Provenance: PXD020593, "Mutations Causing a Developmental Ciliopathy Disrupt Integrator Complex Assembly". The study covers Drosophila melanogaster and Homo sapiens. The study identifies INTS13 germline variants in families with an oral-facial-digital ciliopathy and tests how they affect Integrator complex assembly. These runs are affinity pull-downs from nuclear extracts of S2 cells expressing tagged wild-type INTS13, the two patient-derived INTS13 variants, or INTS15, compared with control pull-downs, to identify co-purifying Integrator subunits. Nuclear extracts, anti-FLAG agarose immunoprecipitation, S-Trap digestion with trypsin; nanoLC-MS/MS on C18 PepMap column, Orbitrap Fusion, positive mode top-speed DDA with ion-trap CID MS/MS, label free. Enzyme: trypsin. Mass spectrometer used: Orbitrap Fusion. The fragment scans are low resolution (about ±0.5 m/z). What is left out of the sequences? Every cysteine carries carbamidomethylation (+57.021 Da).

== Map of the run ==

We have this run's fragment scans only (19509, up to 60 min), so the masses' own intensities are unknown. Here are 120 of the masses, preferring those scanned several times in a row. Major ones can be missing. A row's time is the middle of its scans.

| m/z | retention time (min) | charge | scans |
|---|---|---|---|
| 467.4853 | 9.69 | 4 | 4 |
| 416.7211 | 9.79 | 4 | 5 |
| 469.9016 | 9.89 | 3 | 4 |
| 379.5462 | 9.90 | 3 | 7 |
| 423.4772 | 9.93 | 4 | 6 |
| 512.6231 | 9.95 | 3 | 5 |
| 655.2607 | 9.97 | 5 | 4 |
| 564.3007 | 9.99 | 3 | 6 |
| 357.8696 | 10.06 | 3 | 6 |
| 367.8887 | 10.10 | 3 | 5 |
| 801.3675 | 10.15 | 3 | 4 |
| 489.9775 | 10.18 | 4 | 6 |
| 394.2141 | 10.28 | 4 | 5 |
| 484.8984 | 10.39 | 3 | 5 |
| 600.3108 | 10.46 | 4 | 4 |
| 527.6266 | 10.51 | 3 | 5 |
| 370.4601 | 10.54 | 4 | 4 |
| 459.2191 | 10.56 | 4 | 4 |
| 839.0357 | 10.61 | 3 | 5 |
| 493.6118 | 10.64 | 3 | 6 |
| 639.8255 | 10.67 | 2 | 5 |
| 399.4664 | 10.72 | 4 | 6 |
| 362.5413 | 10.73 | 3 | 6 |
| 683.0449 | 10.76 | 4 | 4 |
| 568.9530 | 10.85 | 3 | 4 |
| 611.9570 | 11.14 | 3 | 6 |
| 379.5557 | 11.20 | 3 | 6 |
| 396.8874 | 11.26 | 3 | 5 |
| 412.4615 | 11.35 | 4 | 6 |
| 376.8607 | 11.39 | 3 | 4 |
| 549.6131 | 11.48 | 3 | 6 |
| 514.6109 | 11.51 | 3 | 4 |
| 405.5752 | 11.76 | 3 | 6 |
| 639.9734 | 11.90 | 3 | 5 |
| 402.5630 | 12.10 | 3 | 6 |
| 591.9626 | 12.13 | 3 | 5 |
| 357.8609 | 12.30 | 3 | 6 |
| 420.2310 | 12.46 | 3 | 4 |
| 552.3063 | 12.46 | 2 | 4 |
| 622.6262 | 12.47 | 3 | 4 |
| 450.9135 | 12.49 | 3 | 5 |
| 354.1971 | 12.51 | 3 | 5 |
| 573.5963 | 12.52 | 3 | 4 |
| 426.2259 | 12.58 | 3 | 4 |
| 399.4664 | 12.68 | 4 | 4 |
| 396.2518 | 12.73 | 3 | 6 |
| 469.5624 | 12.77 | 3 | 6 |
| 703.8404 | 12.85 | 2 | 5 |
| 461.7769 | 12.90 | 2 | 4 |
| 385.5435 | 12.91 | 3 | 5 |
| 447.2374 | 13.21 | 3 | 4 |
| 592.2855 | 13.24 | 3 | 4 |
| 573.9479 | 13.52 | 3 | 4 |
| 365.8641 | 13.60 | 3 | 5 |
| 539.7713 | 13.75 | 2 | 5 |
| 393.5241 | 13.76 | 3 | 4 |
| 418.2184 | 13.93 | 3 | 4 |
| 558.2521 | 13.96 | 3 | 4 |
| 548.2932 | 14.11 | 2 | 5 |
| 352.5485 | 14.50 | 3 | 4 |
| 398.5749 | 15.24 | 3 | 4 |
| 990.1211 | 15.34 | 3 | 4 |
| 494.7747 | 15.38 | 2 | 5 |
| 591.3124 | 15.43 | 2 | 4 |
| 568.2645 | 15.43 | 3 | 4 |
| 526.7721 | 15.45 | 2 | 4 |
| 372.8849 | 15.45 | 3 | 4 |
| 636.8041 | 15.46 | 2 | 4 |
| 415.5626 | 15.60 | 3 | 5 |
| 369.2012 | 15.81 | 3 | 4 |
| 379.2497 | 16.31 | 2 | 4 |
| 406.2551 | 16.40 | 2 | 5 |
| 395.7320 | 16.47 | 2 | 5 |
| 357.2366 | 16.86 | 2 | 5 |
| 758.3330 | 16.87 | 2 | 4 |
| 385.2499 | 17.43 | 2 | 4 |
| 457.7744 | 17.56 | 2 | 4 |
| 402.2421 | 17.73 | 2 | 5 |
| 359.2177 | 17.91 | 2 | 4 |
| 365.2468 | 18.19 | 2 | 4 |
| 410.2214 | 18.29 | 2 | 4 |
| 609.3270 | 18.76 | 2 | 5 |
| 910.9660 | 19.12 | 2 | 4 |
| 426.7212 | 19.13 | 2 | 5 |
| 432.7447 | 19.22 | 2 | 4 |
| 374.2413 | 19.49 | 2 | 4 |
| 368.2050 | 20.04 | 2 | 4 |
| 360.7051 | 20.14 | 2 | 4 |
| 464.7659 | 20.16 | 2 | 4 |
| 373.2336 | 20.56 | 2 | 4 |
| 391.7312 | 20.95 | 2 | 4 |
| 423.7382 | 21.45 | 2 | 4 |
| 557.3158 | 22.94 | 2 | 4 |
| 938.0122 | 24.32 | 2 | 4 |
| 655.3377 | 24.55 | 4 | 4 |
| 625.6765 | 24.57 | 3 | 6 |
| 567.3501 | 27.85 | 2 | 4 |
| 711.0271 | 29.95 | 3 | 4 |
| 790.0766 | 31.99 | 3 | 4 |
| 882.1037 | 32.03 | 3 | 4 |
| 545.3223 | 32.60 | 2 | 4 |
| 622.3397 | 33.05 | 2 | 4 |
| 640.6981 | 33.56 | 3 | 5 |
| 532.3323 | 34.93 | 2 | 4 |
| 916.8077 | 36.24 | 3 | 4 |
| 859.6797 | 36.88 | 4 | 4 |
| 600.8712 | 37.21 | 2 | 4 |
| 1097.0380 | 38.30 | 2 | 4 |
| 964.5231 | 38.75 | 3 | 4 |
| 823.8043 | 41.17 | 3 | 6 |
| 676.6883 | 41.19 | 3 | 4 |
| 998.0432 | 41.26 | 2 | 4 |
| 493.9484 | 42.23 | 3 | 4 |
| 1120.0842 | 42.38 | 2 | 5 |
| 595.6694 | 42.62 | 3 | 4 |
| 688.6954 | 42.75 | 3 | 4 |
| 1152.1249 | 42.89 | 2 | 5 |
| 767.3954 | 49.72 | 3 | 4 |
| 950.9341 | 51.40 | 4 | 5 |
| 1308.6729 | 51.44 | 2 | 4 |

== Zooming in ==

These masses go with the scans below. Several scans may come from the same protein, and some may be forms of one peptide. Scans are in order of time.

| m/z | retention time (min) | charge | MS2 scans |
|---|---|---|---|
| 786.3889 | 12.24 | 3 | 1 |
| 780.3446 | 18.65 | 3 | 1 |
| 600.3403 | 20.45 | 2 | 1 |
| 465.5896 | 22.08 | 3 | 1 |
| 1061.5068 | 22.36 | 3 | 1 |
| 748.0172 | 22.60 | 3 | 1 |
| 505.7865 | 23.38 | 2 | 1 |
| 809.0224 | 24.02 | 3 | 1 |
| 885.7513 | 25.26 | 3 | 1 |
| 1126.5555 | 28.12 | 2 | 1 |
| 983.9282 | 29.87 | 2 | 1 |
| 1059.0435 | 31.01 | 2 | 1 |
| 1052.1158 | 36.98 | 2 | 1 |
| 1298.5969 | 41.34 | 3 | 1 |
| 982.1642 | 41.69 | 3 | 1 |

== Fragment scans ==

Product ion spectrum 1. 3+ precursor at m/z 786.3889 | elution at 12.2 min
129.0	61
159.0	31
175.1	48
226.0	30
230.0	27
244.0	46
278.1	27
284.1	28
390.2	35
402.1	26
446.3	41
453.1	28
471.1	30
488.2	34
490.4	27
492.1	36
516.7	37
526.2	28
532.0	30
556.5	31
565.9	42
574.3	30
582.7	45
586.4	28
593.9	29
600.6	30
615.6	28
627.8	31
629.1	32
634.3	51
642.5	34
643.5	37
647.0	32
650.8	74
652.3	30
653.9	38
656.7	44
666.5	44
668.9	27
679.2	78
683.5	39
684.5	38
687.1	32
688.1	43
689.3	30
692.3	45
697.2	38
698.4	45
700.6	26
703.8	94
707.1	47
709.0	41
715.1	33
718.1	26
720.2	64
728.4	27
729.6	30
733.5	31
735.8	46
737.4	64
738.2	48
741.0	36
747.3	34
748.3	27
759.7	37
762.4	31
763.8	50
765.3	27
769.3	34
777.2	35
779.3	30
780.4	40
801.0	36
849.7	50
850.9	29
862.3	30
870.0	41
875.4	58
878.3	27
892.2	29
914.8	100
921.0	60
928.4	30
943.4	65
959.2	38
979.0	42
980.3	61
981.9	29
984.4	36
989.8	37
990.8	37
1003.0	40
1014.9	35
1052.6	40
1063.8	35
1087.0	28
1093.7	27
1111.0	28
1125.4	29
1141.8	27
Labelled peaks: 278.1 [y2]; 526.2 [b11 2+]; 653.9 [y12 2+]; 683.5 [b15 2+]; 780.4 [precursor-H2O 3+]; 892.2 [b9-NH3]; 943.4 [y19 2+]; 980.3 [b10]
Best match: SQQQHAASAAAAAATAHQQHLMK
How sure: 0.95
Other possibilities: -
Protein: Uncharacterized protein, isoform I (Dmel\CG43736, M9PGK3, Drosophila melanogaster)

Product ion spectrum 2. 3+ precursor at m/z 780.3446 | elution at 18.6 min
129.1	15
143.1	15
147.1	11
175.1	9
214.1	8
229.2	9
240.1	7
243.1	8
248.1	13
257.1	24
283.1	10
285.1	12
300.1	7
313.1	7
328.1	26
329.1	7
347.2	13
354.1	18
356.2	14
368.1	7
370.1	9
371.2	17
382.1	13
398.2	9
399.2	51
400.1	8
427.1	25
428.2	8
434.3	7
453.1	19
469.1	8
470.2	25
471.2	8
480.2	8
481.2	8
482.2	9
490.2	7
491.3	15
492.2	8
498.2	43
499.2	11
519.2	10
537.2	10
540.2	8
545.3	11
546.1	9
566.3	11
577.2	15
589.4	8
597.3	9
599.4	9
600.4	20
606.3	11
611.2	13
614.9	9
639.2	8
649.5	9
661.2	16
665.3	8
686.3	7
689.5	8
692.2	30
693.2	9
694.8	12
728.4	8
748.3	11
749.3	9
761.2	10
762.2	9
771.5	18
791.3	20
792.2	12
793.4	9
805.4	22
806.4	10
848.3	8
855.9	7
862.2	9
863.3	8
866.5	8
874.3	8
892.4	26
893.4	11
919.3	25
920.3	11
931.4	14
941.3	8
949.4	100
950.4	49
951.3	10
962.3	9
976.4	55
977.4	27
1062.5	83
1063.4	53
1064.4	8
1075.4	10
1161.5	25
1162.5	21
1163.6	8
Labelled peaks: 175.1 [y1]; 347.2 [y3]; 577.2 [y5]; 589.4 [b10 2+]; 689.5 [y14 2+]; 692.2 [y6]; 693.2 [y6 M+1]; 761.2 [b6]; 791.3 [y7]; 792.2 [y7 M+1]; 848.3 [b7]; 919.3 [y9]; 920.3 [y9 M+1]; 962.3 [b8]; 976.4 [y10]; 977.4 [y10 M+1]; 1062.5 [y20 2+]; 1075.4 [y11]
Best match: DTPHFYSNQSSVGGAVDDDTAR
How sure: 0.99
Other possibilities: -
Protein: LD18192p (B3DNL8, Drosophila melanogaster)

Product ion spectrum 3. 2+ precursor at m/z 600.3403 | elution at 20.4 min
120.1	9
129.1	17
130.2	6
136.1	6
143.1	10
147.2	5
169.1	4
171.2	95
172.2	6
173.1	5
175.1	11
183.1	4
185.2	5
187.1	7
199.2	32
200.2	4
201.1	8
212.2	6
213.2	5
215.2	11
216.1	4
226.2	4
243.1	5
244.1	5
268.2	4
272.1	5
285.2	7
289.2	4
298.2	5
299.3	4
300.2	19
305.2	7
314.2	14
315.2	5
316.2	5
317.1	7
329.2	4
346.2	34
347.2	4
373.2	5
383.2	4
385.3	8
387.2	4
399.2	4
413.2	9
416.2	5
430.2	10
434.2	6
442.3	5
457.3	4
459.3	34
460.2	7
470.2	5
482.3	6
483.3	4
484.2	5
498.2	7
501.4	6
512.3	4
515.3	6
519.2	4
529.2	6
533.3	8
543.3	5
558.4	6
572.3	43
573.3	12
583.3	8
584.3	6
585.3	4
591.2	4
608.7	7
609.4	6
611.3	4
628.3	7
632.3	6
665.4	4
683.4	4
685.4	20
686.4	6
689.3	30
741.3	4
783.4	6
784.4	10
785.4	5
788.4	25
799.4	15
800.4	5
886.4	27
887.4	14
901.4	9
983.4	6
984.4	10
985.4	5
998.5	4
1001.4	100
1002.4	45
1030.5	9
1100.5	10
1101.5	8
Labelled peaks: 171.2 [a2]; 175.1 [y1]; 199.2 [b2]; 272.1 [y2-NH3]; 289.2 [y2]; 314.2 [b3]; 329.2 [y3-NH3]; 346.2 [y3]; 373.2 [a4]; 383.2 [b4-H2O]; 442.3 [y4-NH3]; 459.3 [y4]; 460.2 [y4 M+1]; 498.2 [b5-NH3]; 515.3 [b5]; 572.3 [y5]; 573.3 [y5 M+1]; 611.3 [b6-NH3]; 628.3 [b6]; 685.4 [y6]; 686.4 [y6 M+1]; 741.3 [b7]; 799.4 [y7]; 800.4 [y7 M+1]; 886.4 [y8]; 887.4 [y8 M+1]; 983.4 [y9-H2O]; 984.4 [y9-NH3]; 985.4 [y9-NH3 M+1]; 1001.4 [y9]; 1002.4 [y9 M+1]; 1100.5 [y10]; 1101.5 [y10 M+1]
Best match: VVDSNLLIGNR
How sure: 0.99
Other possibilities: -
Protein: Uncharacterized protein, isoform I (Dmel\CG43736, M9PGK3, Drosophila melanogaster)

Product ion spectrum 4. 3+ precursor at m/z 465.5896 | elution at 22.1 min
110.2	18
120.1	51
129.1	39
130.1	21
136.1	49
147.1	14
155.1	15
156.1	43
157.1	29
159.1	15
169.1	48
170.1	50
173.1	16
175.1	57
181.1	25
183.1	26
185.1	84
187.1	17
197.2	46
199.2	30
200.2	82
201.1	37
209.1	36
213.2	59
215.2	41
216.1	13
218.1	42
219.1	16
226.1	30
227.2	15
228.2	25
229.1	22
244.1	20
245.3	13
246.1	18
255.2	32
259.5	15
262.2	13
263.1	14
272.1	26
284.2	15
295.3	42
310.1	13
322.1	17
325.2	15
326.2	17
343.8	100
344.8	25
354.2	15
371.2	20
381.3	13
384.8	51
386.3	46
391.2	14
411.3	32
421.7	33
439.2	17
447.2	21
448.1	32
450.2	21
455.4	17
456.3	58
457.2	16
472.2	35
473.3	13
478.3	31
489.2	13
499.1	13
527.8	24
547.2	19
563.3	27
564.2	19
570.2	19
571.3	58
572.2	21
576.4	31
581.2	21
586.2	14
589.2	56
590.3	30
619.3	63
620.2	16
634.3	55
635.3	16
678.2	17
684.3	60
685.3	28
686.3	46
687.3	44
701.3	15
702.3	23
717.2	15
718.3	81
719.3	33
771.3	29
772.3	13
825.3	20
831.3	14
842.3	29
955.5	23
Labelled peaks: 110.2 [Imm-H]; 120.1 [Imm-F]; 175.1 [y1]; 226.1 [b2-H2O or y3 2+]; 244.1 [b2]; 322.1 [y2]; 381.3 [b7 2+]; 384.8 [y10 3+]; 386.3 [y6 2+]; 421.7 [y7 2+]; 450.2 [y3]; 478.3 [y8 2+]; 527.8 [y9 2+]; 563.3 [y4]; 576.4 [y10 2+]; 634.3 [y5]; 635.3 [y5 M+1]; 771.3 [y6]; 772.3 [y6 M+1]; 842.3 [y7]; 955.5 [y8]
Best match: ENPVIAHALQFR
How sure: 0.99
Other possibilities: -
Protein: LD18192p (B3DNL8, Drosophila melanogaster)

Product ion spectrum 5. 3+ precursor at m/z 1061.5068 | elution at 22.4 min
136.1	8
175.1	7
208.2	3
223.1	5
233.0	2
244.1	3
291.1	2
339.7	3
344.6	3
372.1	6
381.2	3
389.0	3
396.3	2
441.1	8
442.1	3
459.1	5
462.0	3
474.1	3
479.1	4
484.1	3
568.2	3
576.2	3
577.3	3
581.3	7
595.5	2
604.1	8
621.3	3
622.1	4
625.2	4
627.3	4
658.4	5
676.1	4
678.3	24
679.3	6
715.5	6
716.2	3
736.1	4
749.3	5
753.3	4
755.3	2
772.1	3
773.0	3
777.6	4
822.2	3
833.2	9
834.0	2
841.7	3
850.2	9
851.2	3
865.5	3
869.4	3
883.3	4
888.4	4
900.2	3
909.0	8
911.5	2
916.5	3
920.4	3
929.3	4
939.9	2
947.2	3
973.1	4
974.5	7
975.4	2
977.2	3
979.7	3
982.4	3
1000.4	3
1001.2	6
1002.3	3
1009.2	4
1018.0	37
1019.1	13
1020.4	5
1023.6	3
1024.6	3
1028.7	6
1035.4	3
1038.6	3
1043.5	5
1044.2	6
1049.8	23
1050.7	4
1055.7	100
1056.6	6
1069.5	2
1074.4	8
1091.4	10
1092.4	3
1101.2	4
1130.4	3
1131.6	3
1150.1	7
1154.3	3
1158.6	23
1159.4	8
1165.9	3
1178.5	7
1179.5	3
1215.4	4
Labelled peaks: 136.1 [Imm-Y]; 175.1 [y1]; 459.1 [b4-NH3]; 581.3 [y5]; 622.1 [b5-NH3]; 678.3 [y6]; 679.3 [y6 M+1]; 850.2 [b7-NH3]; 851.2 [b7-NH3 M+1]; 909.0 [y19 2+]; 920.4 [y9]; 1018.0 [y21 2+]; 1035.4 [b9]; 1055.7 [precursor-H2O 3+]; 1074.4 [y22 2+ or y12-NH3]; 1091.4 [y12]; 1092.4 [y12 M+1]; 1158.6 [y24 2+]; 1178.5 [y13]; 1179.5 [y13 M+1]
Best match: QPYSYNNPAISMSSVNNHSGGGGNAPPPLVR
How sure: 0.99
Other possibilities: -
Protein: Uncharacterized protein, isoform I (Dmel\CG43736, M9PGK3, Drosophila melanogaster)

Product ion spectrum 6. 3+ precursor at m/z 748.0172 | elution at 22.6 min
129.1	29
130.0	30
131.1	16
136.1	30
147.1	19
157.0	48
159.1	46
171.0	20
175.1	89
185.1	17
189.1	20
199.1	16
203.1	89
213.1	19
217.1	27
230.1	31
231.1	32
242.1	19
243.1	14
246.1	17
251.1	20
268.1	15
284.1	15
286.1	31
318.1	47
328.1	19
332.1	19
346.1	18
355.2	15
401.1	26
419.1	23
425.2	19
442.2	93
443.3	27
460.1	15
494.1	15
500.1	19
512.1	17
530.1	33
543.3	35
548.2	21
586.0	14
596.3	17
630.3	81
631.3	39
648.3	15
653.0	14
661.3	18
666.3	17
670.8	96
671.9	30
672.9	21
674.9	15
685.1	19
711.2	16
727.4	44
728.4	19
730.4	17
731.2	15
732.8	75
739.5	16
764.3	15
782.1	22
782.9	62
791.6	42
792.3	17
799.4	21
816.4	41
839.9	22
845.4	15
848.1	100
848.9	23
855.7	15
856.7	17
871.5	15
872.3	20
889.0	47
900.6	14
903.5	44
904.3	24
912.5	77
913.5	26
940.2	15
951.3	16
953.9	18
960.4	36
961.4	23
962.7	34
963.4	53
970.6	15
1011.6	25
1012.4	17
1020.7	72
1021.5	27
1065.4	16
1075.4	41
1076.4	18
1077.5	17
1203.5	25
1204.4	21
Labelled peaks: 157.0 [y1-H2O]; 159.1 [Imm-W]; 175.1 [y1]; 203.1 [b2]; 318.1 [b3]; 328.1 [y3-NH3]; 401.1 [b4-H2O]; 419.1 [b4]; 425.2 [y4-NH3]; 442.2 [y4]; 443.3 [y4 M+1]; 530.1 [b5-H2O]; 543.3 [y5]; 548.2 [b5]; 630.3 [y6]; 631.3 [y6 M+1]; 661.3 [b12-H2O 2+ or b6]; 670.8 [y12 2+]; 727.4 [y13 2+]; 791.6 [y14 2+]; 799.4 [y7-NH3]; 816.4 [y7]; 848.1 [y15 2+]; 903.5 [y8]; 904.3 [y8 M+1]; 912.5 [y16 2+]; 960.4 [y9]; 961.4 [y9 M+1]; 963.4 [y17 2+]; 1020.7 [y18 2+]; 1075.4 [y10]; 1076.4 [y10 M+1]; 1203.5 [y11]; 1204.4 [y11 M+1]
Best match: SDDTEIQLHQDGSWSTPGLR
How sure: 0.99
Other possibilities: -
Protein: Suppressor of variegation 2-10, isoform I (Su(var)2-10, A1Z7P5, Drosophila melanogaster)

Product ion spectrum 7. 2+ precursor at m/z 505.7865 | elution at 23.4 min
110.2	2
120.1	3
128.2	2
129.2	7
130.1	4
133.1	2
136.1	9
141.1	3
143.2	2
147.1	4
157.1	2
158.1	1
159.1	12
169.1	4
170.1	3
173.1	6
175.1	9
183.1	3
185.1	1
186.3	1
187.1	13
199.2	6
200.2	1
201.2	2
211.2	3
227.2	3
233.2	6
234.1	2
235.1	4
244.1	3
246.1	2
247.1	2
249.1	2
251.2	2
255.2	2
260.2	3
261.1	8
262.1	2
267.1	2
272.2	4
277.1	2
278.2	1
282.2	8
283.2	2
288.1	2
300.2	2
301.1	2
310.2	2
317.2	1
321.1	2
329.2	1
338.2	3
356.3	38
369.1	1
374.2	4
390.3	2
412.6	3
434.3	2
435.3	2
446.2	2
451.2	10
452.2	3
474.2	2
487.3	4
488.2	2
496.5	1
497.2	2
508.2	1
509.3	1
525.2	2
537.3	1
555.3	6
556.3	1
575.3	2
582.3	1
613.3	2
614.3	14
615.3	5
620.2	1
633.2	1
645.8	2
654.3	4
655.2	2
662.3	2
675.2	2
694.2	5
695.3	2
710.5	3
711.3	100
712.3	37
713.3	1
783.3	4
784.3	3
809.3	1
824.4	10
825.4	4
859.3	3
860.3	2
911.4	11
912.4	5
Labelled peaks: 136.1 [Imm-Y]; 159.1 [a2]; 169.1 [b2-H2O]; 175.1 [y1]; 187.1 [b2]; 272.2 [a3]; 282.2 [b3-H2O]; 321.1 [y2-NH3]; 338.2 [y2]; 356.3 [y5 2+]; 451.2 [y3]; 452.2 [y3 M+1]; 614.3 [y4]; 615.3 [y4 M+1]; 694.2 [y5-NH3]; 695.3 [y5-NH3 M+1]; 711.3 [y5]; 712.3 [y5 M+1]; 824.4 [y6]; 825.4 [y6 M+1]; 911.4 [y7]; 912.4 [y7 M+1]
Best match: VSIPYIYR
How sure: 0.99
Other possibilities: -
Protein: Uncharacterized protein, isoform I (Dmel\CG43736, M9PGK3, Drosophila melanogaster)

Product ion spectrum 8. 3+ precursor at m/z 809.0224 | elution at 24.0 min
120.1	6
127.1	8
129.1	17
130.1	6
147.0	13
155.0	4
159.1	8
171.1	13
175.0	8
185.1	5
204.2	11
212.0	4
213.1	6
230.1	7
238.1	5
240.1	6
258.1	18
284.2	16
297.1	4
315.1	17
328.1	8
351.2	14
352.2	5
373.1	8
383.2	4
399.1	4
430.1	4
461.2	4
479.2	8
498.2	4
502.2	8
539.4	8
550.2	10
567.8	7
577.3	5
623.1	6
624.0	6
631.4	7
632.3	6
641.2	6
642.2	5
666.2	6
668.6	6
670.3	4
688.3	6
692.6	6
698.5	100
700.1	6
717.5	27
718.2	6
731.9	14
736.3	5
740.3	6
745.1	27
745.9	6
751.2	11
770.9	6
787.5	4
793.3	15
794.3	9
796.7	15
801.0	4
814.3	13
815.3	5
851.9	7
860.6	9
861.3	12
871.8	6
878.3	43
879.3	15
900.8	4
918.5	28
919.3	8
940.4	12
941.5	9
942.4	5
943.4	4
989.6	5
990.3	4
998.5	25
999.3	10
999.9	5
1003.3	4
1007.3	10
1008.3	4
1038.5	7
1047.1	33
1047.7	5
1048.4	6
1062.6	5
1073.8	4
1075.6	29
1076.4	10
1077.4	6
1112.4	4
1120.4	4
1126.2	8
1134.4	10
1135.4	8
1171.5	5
Labelled peaks: 120.1 [Imm-F]; 129.1 [y1-H2O]; 147.0 [y1]; 159.1 [Imm-W]; 175.0 [b2]; 204.2 [y2]; 258.1 [b3-H2O]; 315.1 [b4-H2O]; 351.2 [y3]; 352.2 [y3 M+1]; 430.1 [b5]; 461.2 [y4-H2O]; 479.2 [y4]; 550.2 [y5]; 688.3 [y12 2+]; 698.5 [y18 3+]; 717.5 [y19 3+]; 731.9 [y13 2+]; 736.3 [y6]; 751.2 [y20 3+]; 793.3 [y7]; 794.3 [y7 M+1]; 796.7 [y14 2+]; 861.3 [y15 2+]; 918.5 [y16 2+]; 940.4 [y8]; 941.5 [y8 M+1]; 998.5 [y17 2+]; 1047.1 [y18 2+]; 1075.6 [y19 2+]; 1134.4 [y10]; 1135.4 [y10 M+1]
Best match: SSTGPCDEESIQGHFGWAQFGK
How sure: 0.99
Other possibilities: -
Protein: Uncharacterized protein, isoform I (Dmel\CG43736, M9PGK3, Drosophila melanogaster)

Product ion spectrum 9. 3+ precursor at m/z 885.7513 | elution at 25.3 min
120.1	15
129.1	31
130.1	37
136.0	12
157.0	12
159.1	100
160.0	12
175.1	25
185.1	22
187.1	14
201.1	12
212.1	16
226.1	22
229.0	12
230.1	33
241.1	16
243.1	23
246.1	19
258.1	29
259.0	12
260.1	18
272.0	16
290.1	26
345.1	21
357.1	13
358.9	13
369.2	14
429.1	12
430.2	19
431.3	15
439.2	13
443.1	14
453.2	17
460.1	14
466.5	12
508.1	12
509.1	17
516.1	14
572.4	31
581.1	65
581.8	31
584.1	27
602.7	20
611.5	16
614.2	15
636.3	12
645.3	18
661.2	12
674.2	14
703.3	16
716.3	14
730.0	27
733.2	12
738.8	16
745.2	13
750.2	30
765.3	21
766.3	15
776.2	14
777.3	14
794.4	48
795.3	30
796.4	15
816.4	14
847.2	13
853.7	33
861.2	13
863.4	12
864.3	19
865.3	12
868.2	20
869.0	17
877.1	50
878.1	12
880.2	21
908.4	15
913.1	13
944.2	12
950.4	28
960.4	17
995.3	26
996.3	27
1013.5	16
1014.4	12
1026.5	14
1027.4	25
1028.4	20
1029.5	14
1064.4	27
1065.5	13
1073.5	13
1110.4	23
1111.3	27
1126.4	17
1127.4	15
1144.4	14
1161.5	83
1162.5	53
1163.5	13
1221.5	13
Labelled peaks: 120.1 [Imm-F]; 129.1 [a1]; 136.0 [Imm-Y]; 157.0 [y1-H2O]; 159.1 [Imm-W]; 175.1 [y1]; 226.1 [a2]; 229.0 [y2-NH3]; 246.1 [y2]; 345.1 [y3]; 508.1 [y4]; 636.3 [y5]; 674.2 [y11 2+]; 750.2 [y6]; 853.7 [b15 2+]; 861.2 [b7]; 863.4 [y7]; 950.4 [y8]; 1027.4 [y18 2+]; 1064.4 [y9]; 1065.5 [y9 M+1]; 1144.4 [y20 2+ or y10-NH3]; 1161.5 [y10]; 1162.5 [y10 M+1]; 1221.5 [b11]
Best match: RPNSFQMASSDSWPNSLNQYVAR
How sure: 0.99
Other possibilities: -
Protein: LD18192p (B3DNL8, Drosophila melanogaster)

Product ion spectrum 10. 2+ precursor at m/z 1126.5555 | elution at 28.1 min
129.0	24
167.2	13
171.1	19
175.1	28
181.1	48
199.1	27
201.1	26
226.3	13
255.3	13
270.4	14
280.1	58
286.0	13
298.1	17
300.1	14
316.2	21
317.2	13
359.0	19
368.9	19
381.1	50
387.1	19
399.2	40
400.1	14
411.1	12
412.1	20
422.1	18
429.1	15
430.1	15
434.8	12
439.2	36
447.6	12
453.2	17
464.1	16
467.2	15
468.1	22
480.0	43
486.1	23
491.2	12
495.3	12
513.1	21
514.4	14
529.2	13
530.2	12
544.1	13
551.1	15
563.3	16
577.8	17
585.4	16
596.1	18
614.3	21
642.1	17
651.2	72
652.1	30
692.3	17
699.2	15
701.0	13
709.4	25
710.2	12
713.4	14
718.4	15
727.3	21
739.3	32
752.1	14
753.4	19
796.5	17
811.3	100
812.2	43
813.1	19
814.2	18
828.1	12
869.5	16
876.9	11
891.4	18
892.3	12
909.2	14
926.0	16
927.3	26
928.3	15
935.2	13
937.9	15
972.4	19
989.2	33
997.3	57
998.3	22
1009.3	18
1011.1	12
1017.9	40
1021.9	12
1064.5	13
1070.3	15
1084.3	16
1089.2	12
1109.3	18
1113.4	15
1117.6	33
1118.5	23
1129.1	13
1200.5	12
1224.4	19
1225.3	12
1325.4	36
Labelled peaks: 175.1 [y1]; 201.1 [b2]; 280.1 [b3-H2O]; 298.1 [b3]; 381.1 [b4-H2O]; 399.2 [b4]; 400.1 [b4 M+1]; 439.2 [y3]; 651.2 [y5]; 652.1 [y5 M+1]; 713.4 [b7]; 796.5 [b8-H2O]; 811.3 [y6]; 812.2 [y6 M+1]; 927.3 [b9 or y15 2+]; 997.3 [y7]; 998.3 [y7 M+1]; 1117.6 [precursor-H2O 2+]; 1224.4 [y9]; 1225.3 [y9 M+1]; 1325.4 [y10]
Best match: LSPTVTNTITVQWCPDYTR
How sure: 0.99
Other possibilities: -
Protein: Suppressor of variegation 2-10, isoform I (Su(var)2-10, A1Z7P5, Drosophila melanogaster)

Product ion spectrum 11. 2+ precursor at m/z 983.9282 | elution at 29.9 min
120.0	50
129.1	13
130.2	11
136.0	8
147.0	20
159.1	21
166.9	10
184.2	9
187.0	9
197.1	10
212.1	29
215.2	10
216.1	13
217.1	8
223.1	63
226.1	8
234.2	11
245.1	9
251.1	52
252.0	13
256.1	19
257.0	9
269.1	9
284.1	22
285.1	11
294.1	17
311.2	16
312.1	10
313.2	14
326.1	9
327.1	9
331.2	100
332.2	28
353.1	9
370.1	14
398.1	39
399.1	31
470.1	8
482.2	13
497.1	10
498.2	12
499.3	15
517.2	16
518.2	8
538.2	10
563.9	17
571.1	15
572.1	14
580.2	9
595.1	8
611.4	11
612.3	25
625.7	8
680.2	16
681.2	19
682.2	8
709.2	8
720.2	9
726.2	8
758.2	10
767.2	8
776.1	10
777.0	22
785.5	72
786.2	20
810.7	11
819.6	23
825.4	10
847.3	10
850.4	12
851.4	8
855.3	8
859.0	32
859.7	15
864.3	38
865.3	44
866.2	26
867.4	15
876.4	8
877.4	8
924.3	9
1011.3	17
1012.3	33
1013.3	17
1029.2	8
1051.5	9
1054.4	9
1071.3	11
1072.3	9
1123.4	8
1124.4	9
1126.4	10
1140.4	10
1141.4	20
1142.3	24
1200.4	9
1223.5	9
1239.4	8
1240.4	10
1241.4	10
Labelled peaks: 120.0 [Imm-F]; 129.1 [y1-H2O]; 136.0 [Imm-Y]; 147.0 [y1]; 159.1 [Imm-W]; 216.1 [y2-H2O]; 223.1 [a2]; 234.2 [y2]; 251.1 [b2]; 331.2 [y3]; 370.1 [a3]; 398.1 [b3]; 499.3 [y4-H2O]; 517.2 [y4]; 680.2 [y5]; 767.2 [b7]; 785.5 [y13 2+]; 859.0 [y14 2+]; 924.3 [y7]; 1071.3 [y8]; 1072.3 [y8 M+1]; 1200.4 [y9]
Best match: SYFPNGTEFEDYWPSK
How sure: 0.99
Other possibilities: -
Protein: Uncharacterized protein, isoform I (Dmel\CG43736, M9PGK3, Drosophila melanogaster)

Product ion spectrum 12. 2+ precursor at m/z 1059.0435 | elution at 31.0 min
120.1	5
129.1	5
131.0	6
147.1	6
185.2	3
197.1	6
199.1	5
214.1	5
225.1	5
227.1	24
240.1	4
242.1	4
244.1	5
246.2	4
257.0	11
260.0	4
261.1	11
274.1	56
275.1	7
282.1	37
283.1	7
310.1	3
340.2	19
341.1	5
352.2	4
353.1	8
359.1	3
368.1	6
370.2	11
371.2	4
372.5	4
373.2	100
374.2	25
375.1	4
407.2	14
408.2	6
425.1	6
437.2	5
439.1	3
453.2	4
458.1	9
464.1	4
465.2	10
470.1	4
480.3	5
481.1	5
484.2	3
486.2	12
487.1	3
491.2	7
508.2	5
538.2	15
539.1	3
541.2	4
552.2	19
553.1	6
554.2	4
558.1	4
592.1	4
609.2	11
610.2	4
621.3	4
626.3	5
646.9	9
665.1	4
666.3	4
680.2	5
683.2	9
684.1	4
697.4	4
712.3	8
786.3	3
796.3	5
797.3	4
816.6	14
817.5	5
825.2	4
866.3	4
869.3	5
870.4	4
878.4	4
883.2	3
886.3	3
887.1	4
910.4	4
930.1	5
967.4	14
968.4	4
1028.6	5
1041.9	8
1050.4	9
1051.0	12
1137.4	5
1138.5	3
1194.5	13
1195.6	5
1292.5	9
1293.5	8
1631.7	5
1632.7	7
Labelled peaks: 129.1 [y1-H2O]; 147.1 [y1]; 246.2 [a2]; 257.0 [b2-NH3]; 274.1 [b2]; 310.1 [y2]; 373.2 [b3]; 374.2 [b3 M+1]; 407.2 [y3]; 458.1 [a4]; 486.2 [b4]; 487.1 [b4 M+1]; 491.2 [y4-NH3]; 508.2 [y4]; 621.3 [y5]; 646.9 [y11 2+]; 712.3 [b6]; 816.6 [y14 2+]; 825.2 [b7]; 866.3 [y7]; 1051.0 [precursor-NH3 2+]; 1137.4 [b10]; 1138.5 [b10 M+1]; 1292.5 [y11]; 1293.5 [y11 M+1]; 1631.7 [y14]
Best match: LCVIPEIPTNNMNLTPYK
How sure: 0.99
Other possibilities: -
Protein: Uncharacterized protein, isoform I (Dmel\CG43736, M9PGK3, Drosophila melanogaster)

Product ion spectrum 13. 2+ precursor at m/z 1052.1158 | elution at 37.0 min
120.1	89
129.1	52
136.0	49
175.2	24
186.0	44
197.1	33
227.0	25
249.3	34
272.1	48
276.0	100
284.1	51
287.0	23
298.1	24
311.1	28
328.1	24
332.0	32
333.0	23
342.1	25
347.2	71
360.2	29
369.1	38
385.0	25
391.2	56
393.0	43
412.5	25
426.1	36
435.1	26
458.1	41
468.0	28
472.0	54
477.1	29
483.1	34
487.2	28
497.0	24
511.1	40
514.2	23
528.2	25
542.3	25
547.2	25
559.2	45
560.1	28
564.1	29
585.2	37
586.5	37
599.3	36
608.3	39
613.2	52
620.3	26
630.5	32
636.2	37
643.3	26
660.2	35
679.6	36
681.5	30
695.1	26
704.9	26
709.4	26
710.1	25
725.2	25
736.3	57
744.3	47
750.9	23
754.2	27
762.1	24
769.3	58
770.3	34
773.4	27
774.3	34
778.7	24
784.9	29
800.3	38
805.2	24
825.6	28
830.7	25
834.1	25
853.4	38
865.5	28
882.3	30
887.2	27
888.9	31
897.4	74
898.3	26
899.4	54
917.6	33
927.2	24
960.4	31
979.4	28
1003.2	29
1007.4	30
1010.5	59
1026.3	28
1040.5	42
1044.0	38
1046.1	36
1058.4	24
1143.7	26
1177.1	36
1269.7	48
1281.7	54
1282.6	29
Labelled peaks: 120.1 [Imm-F]; 136.0 [Imm-Y]; 175.2 [y1]; 272.1 [y2]; 332.0 [b3]; 477.1 [b4-H2O]; 585.2 [y5]; 709.4 [b6]; 769.3 [y7]; 770.3 [y7 M+1]; 805.2 [y15 2+]; 897.4 [y8]; 898.3 [y8 M+1]; 1010.5 [y9]; 1281.7 [y12]; 1282.6 [y12 M+1]
Best match: LAFYDVLGTLIKPSTLVPR
How sure: 0.99
Other possibilities: -
Protein: Suppressor of variegation 2-10, isoform I (Su(var)2-10, A1Z7P5, Drosophila melanogaster)

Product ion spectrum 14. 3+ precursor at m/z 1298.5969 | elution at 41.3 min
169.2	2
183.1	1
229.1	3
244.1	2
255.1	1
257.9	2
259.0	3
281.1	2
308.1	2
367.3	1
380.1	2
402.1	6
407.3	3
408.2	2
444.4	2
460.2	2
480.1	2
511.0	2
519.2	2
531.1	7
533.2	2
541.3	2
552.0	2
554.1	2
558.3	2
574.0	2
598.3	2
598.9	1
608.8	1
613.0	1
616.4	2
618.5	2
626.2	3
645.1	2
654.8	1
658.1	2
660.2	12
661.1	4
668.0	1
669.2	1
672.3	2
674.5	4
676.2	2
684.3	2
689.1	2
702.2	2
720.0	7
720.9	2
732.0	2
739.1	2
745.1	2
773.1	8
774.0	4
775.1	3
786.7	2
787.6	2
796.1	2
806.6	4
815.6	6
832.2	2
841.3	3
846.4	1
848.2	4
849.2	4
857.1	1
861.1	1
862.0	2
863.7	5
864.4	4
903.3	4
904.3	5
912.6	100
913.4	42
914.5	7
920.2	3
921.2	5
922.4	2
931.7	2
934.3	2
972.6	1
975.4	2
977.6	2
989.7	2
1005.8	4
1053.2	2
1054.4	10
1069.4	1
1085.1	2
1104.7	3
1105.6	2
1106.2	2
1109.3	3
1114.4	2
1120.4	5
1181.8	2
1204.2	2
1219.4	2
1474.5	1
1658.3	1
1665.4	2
Labelled peaks: nothing assigned
Best match: none found

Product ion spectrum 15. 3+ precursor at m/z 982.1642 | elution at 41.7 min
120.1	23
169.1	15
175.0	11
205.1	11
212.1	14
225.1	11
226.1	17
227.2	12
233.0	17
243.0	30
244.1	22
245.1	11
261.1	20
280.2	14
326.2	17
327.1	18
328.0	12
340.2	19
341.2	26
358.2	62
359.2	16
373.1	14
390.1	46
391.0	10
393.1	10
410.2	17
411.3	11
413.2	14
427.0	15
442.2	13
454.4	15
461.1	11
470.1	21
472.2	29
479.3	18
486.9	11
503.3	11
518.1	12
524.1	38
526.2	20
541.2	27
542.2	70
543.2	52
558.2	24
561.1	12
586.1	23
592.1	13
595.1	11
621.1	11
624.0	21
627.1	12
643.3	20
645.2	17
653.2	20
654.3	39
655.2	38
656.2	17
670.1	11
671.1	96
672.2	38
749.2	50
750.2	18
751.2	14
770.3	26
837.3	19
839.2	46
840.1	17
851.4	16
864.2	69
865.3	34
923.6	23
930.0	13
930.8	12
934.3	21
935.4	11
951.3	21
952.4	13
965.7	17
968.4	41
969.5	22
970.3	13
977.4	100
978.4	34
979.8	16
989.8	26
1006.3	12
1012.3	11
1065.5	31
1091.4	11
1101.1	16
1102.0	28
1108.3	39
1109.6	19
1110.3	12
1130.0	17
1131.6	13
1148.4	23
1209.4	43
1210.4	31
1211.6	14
Labelled peaks: 120.1 [Imm-F]; 243.0 [b2]; 261.1 [y2]; 358.2 [y3]; 359.2 [y3 M+1]; 390.1 [b3]; 391.0 [b3 M+1]; 470.1 [b4-NH3]; 472.2 [y4]; 558.2 [b5]; 586.1 [y5]; 643.3 [a6]; 653.2 [b6-H2O]; 671.1 [b6]; 672.2 [b6 M+1]; 749.2 [y6]; 750.2 [y6 M+1]; 837.3 [b8-H2O]; 864.2 [y7]; 865.3 [y7 M+1]; 968.4 [b9]; 969.5 [b9 M+1]; 977.4 [y8]; 978.4 [y8 M+1]; 1065.5 [b10]; 1091.4 [y9-NH3]; 1108.3 [y9]; 1209.4 [y10]; 1210.4 [y10 M+1]
Best match: QNFPALPSLPLDTDLITMLDYNNPNK
How sure: 0.99
Other possibilities: -
Protein: Uncharacterized protein, isoform I (Dmel\CG43736, M9PGK3, Drosophila melanogaster)

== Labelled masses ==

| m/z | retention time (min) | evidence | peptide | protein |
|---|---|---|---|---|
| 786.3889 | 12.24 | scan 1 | SQQQHAASAAAAAATAHQQHLMK | Uncharacterized protein, isoform I (M9PGK3) |
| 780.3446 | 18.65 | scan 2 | DTPHFYSNQSSVGGAVDDDTAR | LD18192p (B3DNL8) |
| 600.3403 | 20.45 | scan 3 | VVDSNLLIGNR | Uncharacterized protein, isoform I (M9PGK3) |
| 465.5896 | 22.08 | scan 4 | ENPVIAHALQFR | LD18192p (B3DNL8) |
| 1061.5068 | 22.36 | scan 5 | QPYSYNNPAISMSSVNNHSGGGGNAPPPLVR | Uncharacterized protein, isoform I (M9PGK3) |
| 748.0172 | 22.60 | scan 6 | SDDTEIQLHQDGSWSTPGLR | Su(var)2-10 |
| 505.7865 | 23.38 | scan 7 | VSIPYIYR | Uncharacterized protein, isoform I (M9PGK3) |
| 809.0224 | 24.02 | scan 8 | SSTGPCDEESIQGHFGWAQFGK | Uncharacterized protein, isoform I (M9PGK3) |
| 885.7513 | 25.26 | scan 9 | RPNSFQMASSDSWPNSLNQYVAR | LD18192p (B3DNL8) |
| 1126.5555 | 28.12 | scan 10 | LSPTVTNTITVQWCPDYTR | Su(var)2-10 |
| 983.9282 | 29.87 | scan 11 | SYFPNGTEFEDYWPSK | Uncharacterized protein, isoform I (M9PGK3) |
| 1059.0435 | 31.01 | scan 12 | LCVIPEIPTNNMNLTPYK | Uncharacterized protein, isoform I (M9PGK3) |
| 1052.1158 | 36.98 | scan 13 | LAFYDVLGTLIKPSTLVPR | Su(var)2-10 |
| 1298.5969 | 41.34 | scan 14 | unlabelled | - |
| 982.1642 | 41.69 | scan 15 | QNFPALPSLPLDTDLITMLDYNNPNK | Uncharacterized protein, isoform I (M9PGK3) |

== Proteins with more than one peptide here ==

- Scans 1, 3, 5, 7, 8, 11, 12 and 15: 8 peptides of Uncharacterized protein, isoform I (Dmel\CG43736, M9PGK3, Drosophila melanogaster). These scans cover residues 139-168, 347-373, 434-456, 563-593, 802-827 and 1240-1257 of its 1367 residues.
- Scans 2, 4 and 9: 3 peptides of LD18192p (B3DNL8, Drosophila melanogaster). These scans cover residues 368-390, 615-636 and 848-859 of its 953 residues.
- Scans 6, 10 and 13: 3 peptides of Suppressor of variegation 2-10, isoform I (Su(var)2-10, A1Z7P5, Drosophila melanogaster). These scans cover residues 177-195, 295-313 and 440-459 of its 640 residues.